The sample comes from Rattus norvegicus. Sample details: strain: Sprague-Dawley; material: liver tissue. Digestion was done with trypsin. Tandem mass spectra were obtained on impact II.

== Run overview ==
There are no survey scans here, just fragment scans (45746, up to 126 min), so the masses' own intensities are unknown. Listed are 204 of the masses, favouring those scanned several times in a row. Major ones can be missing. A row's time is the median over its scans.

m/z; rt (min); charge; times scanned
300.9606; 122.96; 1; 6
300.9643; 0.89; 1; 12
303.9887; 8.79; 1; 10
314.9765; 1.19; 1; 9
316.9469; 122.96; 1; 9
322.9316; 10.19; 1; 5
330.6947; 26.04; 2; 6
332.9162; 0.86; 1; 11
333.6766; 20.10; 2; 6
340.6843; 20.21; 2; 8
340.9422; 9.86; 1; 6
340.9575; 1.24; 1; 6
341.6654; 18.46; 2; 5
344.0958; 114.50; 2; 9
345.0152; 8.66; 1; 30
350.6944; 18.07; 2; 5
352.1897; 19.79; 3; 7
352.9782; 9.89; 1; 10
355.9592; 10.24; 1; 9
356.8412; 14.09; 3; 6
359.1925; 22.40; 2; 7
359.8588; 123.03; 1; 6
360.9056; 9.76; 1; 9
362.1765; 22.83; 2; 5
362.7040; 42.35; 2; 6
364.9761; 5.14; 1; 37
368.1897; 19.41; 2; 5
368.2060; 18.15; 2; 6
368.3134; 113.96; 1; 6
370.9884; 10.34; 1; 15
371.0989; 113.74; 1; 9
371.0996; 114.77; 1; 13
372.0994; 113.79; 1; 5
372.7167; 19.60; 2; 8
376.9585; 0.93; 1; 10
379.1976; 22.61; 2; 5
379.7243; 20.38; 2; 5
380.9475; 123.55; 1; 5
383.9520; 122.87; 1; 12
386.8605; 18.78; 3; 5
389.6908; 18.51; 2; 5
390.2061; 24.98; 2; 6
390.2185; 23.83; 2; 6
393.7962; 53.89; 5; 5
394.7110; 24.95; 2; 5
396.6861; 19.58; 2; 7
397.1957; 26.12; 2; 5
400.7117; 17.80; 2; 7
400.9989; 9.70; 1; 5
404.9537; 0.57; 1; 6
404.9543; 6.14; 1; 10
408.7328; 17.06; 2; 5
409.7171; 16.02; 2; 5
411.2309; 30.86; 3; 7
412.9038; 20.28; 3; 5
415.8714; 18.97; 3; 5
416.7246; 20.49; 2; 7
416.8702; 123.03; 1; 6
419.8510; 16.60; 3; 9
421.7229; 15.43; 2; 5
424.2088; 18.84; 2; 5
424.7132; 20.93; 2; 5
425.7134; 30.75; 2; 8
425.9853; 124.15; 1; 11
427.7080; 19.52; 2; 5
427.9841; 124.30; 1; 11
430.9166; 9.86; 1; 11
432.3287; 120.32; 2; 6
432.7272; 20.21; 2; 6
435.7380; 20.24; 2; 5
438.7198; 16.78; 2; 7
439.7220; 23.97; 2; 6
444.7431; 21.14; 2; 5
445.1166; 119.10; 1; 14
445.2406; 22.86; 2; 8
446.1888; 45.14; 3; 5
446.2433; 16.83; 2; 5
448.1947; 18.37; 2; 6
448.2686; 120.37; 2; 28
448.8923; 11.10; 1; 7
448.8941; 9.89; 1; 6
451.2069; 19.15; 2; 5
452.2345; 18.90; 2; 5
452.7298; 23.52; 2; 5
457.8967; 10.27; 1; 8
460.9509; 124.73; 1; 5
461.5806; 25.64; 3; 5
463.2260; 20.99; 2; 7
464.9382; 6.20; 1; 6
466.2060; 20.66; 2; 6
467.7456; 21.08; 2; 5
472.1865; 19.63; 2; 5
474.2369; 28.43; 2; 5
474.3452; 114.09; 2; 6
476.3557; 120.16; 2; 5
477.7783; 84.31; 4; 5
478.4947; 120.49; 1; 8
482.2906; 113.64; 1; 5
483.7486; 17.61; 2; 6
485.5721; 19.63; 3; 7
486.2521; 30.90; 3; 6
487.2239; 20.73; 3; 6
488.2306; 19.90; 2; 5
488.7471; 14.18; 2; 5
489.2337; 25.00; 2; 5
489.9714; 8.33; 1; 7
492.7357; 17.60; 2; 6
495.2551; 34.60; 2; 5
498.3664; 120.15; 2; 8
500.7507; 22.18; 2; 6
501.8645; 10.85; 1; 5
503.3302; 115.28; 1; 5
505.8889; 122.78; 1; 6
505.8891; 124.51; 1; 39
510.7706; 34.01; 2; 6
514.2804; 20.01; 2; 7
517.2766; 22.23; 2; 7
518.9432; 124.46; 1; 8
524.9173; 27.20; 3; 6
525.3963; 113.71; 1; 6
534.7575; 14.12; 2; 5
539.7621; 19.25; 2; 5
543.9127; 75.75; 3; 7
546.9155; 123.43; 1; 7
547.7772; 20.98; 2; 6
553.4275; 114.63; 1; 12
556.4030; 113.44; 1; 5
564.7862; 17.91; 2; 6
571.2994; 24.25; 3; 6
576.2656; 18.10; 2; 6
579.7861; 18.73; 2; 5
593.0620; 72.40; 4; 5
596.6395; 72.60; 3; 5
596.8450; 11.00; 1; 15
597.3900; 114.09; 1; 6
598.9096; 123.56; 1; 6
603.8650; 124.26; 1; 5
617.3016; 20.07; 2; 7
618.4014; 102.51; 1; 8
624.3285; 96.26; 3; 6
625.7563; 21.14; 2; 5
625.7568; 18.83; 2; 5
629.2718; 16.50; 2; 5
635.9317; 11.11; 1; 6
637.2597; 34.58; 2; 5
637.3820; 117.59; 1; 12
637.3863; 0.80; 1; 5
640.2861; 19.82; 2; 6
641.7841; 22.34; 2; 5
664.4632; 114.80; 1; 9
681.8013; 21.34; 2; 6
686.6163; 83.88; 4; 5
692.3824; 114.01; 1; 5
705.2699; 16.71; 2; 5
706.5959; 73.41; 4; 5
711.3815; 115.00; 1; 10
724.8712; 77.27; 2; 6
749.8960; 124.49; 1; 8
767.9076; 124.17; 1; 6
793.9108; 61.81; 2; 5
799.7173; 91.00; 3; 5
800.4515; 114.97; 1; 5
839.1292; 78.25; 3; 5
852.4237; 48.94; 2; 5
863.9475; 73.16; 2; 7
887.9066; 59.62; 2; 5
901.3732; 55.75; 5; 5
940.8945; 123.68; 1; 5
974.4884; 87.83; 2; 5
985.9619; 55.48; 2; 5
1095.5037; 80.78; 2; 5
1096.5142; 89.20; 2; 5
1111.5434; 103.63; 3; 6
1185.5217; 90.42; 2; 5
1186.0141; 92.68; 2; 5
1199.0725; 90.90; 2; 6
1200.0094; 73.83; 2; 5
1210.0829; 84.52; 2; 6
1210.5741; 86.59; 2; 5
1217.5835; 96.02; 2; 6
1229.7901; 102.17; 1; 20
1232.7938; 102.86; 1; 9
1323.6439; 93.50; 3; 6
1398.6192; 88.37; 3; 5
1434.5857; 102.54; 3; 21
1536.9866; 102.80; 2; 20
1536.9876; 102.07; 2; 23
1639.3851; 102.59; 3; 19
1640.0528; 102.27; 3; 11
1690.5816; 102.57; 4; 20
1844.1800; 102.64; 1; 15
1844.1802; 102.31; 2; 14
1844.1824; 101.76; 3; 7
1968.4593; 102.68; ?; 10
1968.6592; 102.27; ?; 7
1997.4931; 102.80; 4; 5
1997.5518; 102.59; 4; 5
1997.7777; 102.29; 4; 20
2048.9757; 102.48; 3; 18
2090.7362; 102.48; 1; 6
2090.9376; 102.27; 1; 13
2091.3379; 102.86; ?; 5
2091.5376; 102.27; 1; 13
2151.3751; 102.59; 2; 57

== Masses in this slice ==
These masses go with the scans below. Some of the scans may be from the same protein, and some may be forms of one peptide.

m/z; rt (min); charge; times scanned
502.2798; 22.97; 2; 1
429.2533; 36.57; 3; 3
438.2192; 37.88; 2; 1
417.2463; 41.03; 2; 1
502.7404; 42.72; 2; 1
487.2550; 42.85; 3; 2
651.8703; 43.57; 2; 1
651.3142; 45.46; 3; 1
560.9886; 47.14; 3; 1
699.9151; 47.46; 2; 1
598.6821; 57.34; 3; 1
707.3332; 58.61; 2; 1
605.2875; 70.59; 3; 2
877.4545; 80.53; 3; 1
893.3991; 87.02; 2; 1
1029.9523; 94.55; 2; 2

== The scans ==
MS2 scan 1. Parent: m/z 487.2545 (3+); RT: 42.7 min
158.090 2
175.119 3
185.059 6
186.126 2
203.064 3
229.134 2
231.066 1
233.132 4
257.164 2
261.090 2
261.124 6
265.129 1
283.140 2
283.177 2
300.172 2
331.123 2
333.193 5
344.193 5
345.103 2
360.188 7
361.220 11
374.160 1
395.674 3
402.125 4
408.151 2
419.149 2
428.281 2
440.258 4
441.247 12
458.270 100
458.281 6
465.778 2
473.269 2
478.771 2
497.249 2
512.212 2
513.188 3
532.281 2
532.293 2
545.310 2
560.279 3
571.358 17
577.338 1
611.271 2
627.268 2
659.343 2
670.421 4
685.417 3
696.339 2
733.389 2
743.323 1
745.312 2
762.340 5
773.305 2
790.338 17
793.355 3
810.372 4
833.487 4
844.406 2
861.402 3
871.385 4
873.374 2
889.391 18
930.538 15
ID: DDNGKPYVLPSVR 0.99
Protein: Aspartate aminotransferase, mitochondrial (Got2, P00507)
Explained peaks: 158.090 [y_1-NH3], 175.119 [y_1], 203.064 [a_2], 231.066 [b_2], 257.164 [y_2-NH3], 261.124 [int(PY)], 283.177 [int(GKP)], 344.193 [y_3-NH3], 345.103 [b_3], 361.220 [y_3], 395.674 [b_7 2+], 402.125 [b_4], 440.258 [y_4-H2O], 441.247 [y_4-NH3], 458.270 [y_4], 465.778 [y_8 2+], 512.212 [b_5-H2O], 513.188 [b_5-NH3], 571.358 [y_5], 627.268 [b_6], 670.421 [y_6], 762.340 [a_7], 773.305 [b_7-NH3], 790.338 [b_7], 833.487 [y_7], 871.385 [b_8-H2O], 889.391 [b_8], 930.538 [y_8]

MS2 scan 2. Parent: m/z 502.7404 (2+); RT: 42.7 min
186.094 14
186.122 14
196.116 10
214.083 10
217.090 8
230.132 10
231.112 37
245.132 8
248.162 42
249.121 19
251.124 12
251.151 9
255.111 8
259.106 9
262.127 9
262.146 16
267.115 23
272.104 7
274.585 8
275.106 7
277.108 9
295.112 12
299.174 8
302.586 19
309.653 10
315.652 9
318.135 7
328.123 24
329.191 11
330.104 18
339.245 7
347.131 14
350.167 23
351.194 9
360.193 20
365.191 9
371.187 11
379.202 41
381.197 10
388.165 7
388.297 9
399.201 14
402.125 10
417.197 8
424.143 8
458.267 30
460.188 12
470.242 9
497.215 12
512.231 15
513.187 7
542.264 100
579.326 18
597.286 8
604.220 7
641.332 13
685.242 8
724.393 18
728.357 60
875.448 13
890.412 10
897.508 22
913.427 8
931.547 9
ID: EFSVYMTK 0.99
Protein: Aspartate aminotransferase, mitochondrial (Got2, P00507)
Explained peaks: 248.162 [y_2], 249.121 [a_2], 259.106 [b_2-H2O], 379.202 [y_3], 542.264 [y_4], 641.332 [y_5], 728.357 [y_6], 875.448 [y_7]

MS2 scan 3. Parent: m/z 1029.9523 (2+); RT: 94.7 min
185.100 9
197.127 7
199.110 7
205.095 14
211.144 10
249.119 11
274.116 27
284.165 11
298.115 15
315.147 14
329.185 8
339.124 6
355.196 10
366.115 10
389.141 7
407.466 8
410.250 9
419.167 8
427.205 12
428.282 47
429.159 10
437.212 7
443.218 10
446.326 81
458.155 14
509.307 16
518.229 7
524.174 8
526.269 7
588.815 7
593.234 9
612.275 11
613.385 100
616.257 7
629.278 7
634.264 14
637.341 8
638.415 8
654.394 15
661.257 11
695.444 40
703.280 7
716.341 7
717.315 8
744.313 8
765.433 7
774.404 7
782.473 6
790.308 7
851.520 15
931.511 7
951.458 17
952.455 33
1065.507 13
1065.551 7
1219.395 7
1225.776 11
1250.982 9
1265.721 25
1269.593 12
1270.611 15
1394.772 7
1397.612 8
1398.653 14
ID: SWDSWQGFNPFSSGGPFR 0.90
Protein: DnaJ homolog subfamily C member 3 (Dnajc3, Q9R0T3)
Explained peaks: 274.116 [b_2], 389.141 [b_3], 790.308 [b_6], 951.458 [y_9], 1065.507 [y_10], 1269.593 [y_12]

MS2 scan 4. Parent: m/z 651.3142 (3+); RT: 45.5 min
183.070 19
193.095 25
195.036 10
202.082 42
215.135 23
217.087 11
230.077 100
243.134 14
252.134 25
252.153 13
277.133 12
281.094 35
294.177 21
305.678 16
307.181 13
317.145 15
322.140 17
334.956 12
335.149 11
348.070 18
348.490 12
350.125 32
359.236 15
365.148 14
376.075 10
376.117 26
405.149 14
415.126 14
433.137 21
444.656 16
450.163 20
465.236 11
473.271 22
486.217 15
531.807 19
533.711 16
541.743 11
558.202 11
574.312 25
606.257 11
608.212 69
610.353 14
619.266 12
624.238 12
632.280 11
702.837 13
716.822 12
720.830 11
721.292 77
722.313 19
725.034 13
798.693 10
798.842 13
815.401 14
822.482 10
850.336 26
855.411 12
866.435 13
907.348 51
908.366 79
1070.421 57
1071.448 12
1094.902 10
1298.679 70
ID: IEPDSESQDEVIHNIAR 0.90
Protein: BH3-interacting domain death agonist (Bid, Q9JLT6)
Explained peaks: 215.135 [a_2], 243.134 [b_2], 305.678 [y_5 2+], 359.236 [y_3], 610.353 [y_5], 822.482 [y_7], 855.411 [y_15 2+]

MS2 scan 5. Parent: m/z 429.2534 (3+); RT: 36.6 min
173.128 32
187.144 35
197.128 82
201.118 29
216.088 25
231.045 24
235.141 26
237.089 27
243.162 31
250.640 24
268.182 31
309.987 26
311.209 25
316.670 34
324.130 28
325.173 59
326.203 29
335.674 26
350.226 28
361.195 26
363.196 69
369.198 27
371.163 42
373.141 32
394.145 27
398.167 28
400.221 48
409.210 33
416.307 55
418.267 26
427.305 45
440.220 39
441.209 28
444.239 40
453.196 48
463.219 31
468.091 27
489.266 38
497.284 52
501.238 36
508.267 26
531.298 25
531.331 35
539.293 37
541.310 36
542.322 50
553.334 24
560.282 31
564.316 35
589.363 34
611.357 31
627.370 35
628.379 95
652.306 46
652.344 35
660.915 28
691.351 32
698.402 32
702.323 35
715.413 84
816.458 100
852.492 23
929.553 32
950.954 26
ID: AATILTSPDLRK 0.90
Protein: Aspartate aminotransferase, mitochondrial (Got2, P00507)
Explained peaks: 400.221 [y_7-NH3 2+], 531.331 [y_4], 553.334 [b_6-H2O], 611.357 [y_5-NH3], 628.379 [y_5], 715.413 [y_6], 816.458 [y_7], 929.553 [y_8]

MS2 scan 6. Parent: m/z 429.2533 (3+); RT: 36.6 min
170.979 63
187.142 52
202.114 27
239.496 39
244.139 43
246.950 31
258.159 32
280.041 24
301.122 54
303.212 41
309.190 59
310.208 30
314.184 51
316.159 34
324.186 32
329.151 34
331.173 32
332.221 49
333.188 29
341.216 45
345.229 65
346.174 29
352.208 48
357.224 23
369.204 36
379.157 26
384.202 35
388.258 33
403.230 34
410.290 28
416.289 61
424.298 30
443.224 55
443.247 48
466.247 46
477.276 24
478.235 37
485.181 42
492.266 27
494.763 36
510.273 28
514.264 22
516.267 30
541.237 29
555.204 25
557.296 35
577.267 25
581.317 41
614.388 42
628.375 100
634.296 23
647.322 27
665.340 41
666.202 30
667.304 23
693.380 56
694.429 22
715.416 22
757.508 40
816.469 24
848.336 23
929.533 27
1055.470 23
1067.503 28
Same precursor as scan 5 and at about the same time. Shared peaks include that scan's y_5, y_6, y_7 and y_8.
ID: AATILTSPDLRK 0.70
Protein: Aspartate aminotransferase, mitochondrial (Got2, P00507), if the peptide is right
Explained peaks: 303.212 [y_2], 628.375 [y_5], 715.416 [y_6], 816.469 [y_7], 929.533 [y_8]

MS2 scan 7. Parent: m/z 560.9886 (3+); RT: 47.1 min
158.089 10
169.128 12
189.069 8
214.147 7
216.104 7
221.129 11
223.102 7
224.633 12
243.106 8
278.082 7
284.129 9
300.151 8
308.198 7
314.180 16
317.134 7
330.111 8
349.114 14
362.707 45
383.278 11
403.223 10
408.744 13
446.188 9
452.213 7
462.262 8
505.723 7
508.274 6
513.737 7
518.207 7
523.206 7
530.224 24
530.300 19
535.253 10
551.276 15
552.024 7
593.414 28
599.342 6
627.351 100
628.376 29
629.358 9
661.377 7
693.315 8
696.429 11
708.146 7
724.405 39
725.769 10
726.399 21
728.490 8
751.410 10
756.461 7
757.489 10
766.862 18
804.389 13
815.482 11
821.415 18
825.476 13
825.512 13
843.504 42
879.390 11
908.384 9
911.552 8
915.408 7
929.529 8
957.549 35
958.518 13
ID: LIRPLYSNPPLNGAR 0.90
Protein: Aspartate aminotransferase, mitochondrial (Got2, P00507)
Explained peaks: 158.089 [y_1-NH3], 243.106 [int(NGA)], 314.180 [y_6 2+], 362.707 [y_7 2+], 383.278 [b_3], 530.300 [y_5], 593.414 [b_5], 627.351 [y_6], 724.405 [y_7], 756.461 [b_6], 821.415 [y_8-NH3], 843.504 [b_7], 957.549 [b_8]

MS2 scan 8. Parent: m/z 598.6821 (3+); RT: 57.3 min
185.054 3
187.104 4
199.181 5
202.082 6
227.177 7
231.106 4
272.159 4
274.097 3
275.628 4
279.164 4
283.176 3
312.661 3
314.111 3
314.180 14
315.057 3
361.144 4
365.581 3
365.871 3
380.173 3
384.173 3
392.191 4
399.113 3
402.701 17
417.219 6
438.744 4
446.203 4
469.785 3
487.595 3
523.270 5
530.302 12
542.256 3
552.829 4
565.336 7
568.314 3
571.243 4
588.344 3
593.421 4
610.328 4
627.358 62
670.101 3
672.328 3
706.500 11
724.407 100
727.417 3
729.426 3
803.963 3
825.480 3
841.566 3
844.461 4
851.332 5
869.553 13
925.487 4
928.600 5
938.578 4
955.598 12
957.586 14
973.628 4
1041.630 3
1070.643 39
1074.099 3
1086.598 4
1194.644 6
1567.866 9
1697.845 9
Relative to scan 7, the neutral mass is about 113.08 Da heavier. The peaks in common include scan 7's y_5, y_6, y_6 2+ and y_7. Moved by the same mass: that scan's b_5 to 706.500 (b_6 here), b_6 to 869.553 (b_7 here), b_8 to 1070.643 (b_9 here).
ID: ILIRPLYSNPPLNGAR 0.99
Protein: Aspartate aminotransferase, mitochondrial (Got2, P00507)
Explained peaks: 199.181 [a_2], 202.082 [int(SN)], 227.177 [b_2], 314.180 [y_6 2+], 417.219 [y_4], 530.302 [y_5], 593.421 [b_5], 610.328 [y_6-NH3], 627.358 [y_6], 706.500 [b_6], 724.407 [y_7], 841.566 [a_7], 869.553 [b_7], 925.487 [y_9], 938.578 [b_8-H2O], 1070.643 [b_9], 1567.866 [y_14]

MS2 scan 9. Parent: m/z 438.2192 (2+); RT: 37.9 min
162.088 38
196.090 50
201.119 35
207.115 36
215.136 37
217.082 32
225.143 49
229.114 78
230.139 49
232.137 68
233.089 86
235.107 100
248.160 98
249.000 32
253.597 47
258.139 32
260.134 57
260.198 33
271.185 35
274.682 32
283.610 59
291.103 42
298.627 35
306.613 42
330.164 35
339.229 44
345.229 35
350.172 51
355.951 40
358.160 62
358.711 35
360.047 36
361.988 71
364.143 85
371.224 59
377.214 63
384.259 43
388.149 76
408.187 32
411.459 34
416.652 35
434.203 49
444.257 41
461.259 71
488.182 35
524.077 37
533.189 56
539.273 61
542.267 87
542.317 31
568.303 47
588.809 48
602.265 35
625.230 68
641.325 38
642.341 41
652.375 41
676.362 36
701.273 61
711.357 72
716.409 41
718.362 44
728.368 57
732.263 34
Relative to scan 2, this peptide measures about 129.04 Da lighter. Shared peaks include scan 2's y_2, y_4, y_5 and y_6.
ID: FSVYMTK 0.60
Protein: Aspartate aminotransferase, mitochondrial (Got2, P00507), if the peptide is right
Explained peaks: 207.115 [a_2], 235.107 [b_2], 248.160 [y_2], 542.267 [y_4], 641.325 [y_5], 728.368 [y_6]

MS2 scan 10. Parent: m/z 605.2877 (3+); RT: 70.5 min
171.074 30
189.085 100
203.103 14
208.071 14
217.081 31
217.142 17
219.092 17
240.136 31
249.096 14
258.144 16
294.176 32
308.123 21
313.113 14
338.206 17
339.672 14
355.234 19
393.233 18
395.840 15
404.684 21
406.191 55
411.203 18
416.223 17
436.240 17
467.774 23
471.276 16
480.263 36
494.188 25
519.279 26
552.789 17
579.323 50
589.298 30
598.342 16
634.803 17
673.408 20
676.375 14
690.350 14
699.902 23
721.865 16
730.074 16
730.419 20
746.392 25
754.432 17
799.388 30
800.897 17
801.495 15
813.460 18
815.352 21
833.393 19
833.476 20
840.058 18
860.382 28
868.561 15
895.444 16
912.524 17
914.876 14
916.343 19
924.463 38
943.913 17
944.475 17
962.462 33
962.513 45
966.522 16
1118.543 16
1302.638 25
ID: SEASHPPVDEWVWFK 0.90
Protein: Basigin (Bsg, P26453)
Explained peaks: 189.085 [a_2], 217.081 [b_2], 294.176 [y_2], 480.263 [y_3], 494.188 [b_5-H2O], 579.323 [y_4], 799.388 [y_13 2+], 1302.638 [y_10]

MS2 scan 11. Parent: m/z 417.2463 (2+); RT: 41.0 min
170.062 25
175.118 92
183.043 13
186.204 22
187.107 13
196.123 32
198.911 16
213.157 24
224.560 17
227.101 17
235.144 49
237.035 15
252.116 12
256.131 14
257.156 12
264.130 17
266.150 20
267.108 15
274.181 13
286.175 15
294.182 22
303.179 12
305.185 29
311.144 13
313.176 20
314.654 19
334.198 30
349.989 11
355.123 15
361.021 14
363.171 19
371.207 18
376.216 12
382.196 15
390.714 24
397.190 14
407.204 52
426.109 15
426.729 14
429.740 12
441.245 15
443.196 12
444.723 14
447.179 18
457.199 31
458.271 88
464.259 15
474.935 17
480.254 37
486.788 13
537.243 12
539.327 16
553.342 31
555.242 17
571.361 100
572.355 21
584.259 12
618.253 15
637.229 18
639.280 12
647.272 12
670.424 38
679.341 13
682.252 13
Relative to scan 1, this peptide measures about 626.26 Da lighter. Shared peaks include scan 1's y_1, y_4, y_5 and y_6.
ID: YVLPSVR 0.90
Protein: Aspartate aminotransferase, mitochondrial (Got2, P00507)
Explained peaks: 175.118 [y_1], 235.144 [a_2], 257.156 [y_2-NH3], 376.216 [b_3], 441.245 [y_4-NH3], 458.271 [y_4], 553.342 [y_5-H2O], 571.361 [y_5], 670.424 [y_6]

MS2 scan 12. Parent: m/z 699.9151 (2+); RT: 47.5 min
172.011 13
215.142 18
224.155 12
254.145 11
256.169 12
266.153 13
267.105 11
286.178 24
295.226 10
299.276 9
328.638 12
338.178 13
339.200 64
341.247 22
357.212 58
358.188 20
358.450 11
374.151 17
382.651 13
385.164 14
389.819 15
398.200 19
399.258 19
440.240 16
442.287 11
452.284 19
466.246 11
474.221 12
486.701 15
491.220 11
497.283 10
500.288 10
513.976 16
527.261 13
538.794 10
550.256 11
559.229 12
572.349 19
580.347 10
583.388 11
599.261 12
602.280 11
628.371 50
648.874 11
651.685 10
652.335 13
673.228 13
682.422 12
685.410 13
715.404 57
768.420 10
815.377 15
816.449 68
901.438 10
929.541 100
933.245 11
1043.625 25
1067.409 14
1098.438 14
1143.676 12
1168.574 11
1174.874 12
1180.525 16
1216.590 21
Against scan 5, the neutral mass is about 113.08 Da heavier. The peaks in common include that scan's y_5, y_6, y_7 and y_8.
ID: IAATILTSPDLRK 0.99
Protein: Aspartate aminotransferase, mitochondrial (Got2, P00507)
Explained peaks: 256.169 [b_3], 286.178 [int(ATI)], 339.200 [b_4-H2O], 357.212 [b_4], 399.258 [int(ATIL)], 452.284 [b_5-H2O], 572.349 [y_10 2+], 583.388 [b_6], 628.371 [y_5], 715.404 [y_6], 816.449 [y_7], 929.541 [y_8], 1143.676 [y_10]

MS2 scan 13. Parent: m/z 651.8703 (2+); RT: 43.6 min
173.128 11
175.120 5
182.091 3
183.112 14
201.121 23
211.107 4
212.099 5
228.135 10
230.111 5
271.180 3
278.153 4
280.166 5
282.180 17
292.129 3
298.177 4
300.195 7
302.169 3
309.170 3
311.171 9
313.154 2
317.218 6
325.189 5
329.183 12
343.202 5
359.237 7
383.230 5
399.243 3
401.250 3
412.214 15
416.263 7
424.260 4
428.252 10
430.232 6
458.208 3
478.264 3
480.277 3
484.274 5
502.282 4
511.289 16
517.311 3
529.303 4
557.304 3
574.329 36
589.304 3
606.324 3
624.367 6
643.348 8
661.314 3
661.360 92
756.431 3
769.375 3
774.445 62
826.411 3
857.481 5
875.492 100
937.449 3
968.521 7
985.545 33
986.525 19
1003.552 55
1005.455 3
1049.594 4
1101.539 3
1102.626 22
ID: VTVQTISGTGALR 0.99
Protein: Aspartate aminotransferase, mitochondrial (Got2, P00507)
Explained peaks: 173.128 [a_2], 175.120 [y_1], 183.112 [b_2-H2O], 201.121 [b_2], 228.135 [int(VQ)], 271.180 [y_2-NH3], 282.180 [b_3-H2O], 300.195 [b_3], 302.169 [int(TIS)], 311.171 [int(TVQ-H2O)], 329.183 [int(TVQ)], 359.237 [y_3], 399.243 [y_4-NH3], 416.263 [y_4], 428.252 [b_4], 430.232 [int(TVQT)], 502.282 [y_10 2+], 511.289 [b_5-H2O], 517.311 [y_5], 529.303 [b_5], 557.304 [y_6-NH3], 574.329 [y_6], 624.367 [b_6-H2O], 643.348 [prec-NH3 2+], 661.360 [y_7], 756.431 [y_8-H2O], 774.445 [y_8], 857.481 [y_9-H2O], 875.492 [y_9], 985.545 [y_10-H2O], 986.525 [y_10-NH3], 1003.552 [y_10], 1102.626 [y_11]

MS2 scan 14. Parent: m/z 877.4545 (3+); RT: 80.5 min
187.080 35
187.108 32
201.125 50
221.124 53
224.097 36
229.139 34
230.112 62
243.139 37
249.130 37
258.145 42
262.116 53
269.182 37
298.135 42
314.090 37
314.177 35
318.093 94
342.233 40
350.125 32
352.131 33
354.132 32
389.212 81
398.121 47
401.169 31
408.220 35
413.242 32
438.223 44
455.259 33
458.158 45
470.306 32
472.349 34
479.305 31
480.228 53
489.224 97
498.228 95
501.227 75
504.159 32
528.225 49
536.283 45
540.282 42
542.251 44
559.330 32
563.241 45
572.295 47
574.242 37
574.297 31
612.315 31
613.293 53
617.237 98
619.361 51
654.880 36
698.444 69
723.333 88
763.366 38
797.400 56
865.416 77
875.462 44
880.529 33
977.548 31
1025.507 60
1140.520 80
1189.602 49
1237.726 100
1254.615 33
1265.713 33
ID: QQGPSPQGSQLDVAPQSLNPEVLLK 0.90
Protein: Bcl2-like 13 (Bcl2l13, A0A8I6ABQ2)
Explained peaks: 472.349 [y_4], 498.228 [b_5], 619.361 [y_11 2+], 654.880 [y_12 2+], 698.444 [y_6], 1237.726 [y_11]

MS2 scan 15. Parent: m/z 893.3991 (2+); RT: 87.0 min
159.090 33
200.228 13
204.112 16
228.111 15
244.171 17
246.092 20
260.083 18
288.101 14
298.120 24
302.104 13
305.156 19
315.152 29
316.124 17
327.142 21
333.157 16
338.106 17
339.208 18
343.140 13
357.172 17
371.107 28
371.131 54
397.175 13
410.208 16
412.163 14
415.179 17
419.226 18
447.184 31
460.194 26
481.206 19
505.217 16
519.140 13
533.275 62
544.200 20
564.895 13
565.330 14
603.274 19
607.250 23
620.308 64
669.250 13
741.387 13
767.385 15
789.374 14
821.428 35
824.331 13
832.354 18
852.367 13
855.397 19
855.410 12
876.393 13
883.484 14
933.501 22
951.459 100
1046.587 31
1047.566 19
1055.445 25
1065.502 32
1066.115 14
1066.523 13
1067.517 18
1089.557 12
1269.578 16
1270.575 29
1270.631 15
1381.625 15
Compared with scan 3, this peptide measures about 273.11 Da lighter. The peaks in common include that scan's y_9, y_10 and y_12.
ID: DSWQGFNPFSSGGPFR 0.85
Protein: DnaJ homolog subfamily C member 3 (Dnajc3, Q9R0T3)
Explained peaks: 159.090 [imm. W], 305.156 [y_2-NH3], 371.131 [b_3-H2O], 533.275 [y_5], 603.274 [y_6-NH3], 620.308 [y_6], 951.459 [y_9], 1065.502 [y_10], 1269.578 [y_12]

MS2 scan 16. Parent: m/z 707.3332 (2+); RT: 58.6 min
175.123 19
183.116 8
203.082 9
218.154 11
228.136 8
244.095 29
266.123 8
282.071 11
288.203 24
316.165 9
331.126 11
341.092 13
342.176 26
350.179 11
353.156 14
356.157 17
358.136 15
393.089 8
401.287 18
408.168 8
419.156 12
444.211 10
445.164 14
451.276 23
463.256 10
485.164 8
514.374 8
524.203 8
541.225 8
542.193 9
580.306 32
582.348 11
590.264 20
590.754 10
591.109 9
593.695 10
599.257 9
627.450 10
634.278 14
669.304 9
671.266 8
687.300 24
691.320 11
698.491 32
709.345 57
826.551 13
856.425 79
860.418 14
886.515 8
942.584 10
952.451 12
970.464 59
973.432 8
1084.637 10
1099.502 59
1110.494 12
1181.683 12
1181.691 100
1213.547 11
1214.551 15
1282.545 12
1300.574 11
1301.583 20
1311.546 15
ID: LSNENFEEYLR 0.99
Protein: Retinol-binding protein 1 (Rbp1, P02696)
Explained peaks: 183.116 [b_2-H2O], 288.203 [y_2], 331.126 [int(SNE)], 358.136 [int(NEN)], 444.211 [b_4], 445.164 [int(SNEN)], 541.225 [b_5-NH3], 580.306 [y_4], 687.300 [b_6-H2O], 709.345 [y_5], 856.425 [y_6], 952.451 [y_7-H2O], 970.464 [y_7], 1099.502 [y_8], 1213.547 [y_9], 1214.551 [y_9 M+1], 1282.545 [y_10-H2O], 1300.574 [y_10]

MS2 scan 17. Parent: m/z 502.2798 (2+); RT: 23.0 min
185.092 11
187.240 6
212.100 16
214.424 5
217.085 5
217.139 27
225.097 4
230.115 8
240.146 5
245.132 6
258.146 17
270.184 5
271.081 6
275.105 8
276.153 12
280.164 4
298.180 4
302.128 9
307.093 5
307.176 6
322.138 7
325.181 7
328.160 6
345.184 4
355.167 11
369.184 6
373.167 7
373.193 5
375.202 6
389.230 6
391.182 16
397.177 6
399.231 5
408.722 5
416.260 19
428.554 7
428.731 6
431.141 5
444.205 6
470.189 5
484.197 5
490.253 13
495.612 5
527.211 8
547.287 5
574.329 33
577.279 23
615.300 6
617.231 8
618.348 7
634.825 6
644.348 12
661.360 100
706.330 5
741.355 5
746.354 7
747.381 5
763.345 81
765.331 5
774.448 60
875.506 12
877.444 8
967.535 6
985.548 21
Against scan 13, this peptide measures about 299.18 Da lighter. Shared peaks include scan 13's y_4, y_6, y_7, y_8 and y_9. Moved by the same mass: that scan's b_5 to 230.115 (b_2 here).
ID: QTISGTGALR 0.99
Protein: Aspartate aminotransferase, mitochondrial (Got2, P00507)
Explained peaks: 212.100 [b_2-H2O], 230.115 [b_2], 258.146 [int(ISG)], 325.181 [b_3-H2O], 399.231 [y_4-NH3], 416.260 [y_4], 574.329 [y_6], 644.348 [y_7-NH3], 661.360 [y_7], 774.448 [y_8], 875.506 [y_9]

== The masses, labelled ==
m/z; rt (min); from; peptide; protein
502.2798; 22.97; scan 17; QTISGTGALR; Got2
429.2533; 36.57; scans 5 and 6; AATILTSPDLRK; Got2
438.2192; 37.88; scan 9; FSVYMTK (uncertain); Got2, if the peptide is right
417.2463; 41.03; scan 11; YVLPSVR; Got2
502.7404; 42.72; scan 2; EFSVYMTK; Got2
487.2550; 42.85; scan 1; DDNGKPYVLPSVR; Got2
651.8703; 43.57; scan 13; VTVQTISGTGALR; Got2
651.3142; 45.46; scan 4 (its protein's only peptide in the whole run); IEPDSESQDEVIHNIAR; Bid (rests on one peptide)
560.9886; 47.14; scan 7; LIRPLYSNPPLNGAR; Got2
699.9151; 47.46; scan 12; IAATILTSPDLRK; Got2
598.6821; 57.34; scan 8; ILIRPLYSNPPLNGAR; Got2
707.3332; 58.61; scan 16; LSNENFEEYLR; Rbp1
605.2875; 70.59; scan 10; SEASHPPVDEWVWFK; Bsg
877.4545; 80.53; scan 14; QQGPSPQGSQLDVAPQSLNPEVLLK; Bcl2l13
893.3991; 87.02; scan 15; DSWQGFNPFSSGGPFR; Dnajc3
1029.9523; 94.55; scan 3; SWDSWQGFNPFSSGGPFR; Dnajc3

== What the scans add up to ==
- Scans 1, 2, 5, 7, 8, 11, 12, 13 and 17: 9 peptides of Aspartate aminotransferase, mitochondrial (Got2, P00507). These scans cover residues 69-81, 127-139, 310-338 and 397-404 of its 430 residues. Scans 6 and 9 may belong here too.
- Scans 3 and 15: 2 peptides of DnaJ homolog subfamily C member 3 (Dnajc3, Q9R0T3). These scans cover residues 481-498 of its 504 residues.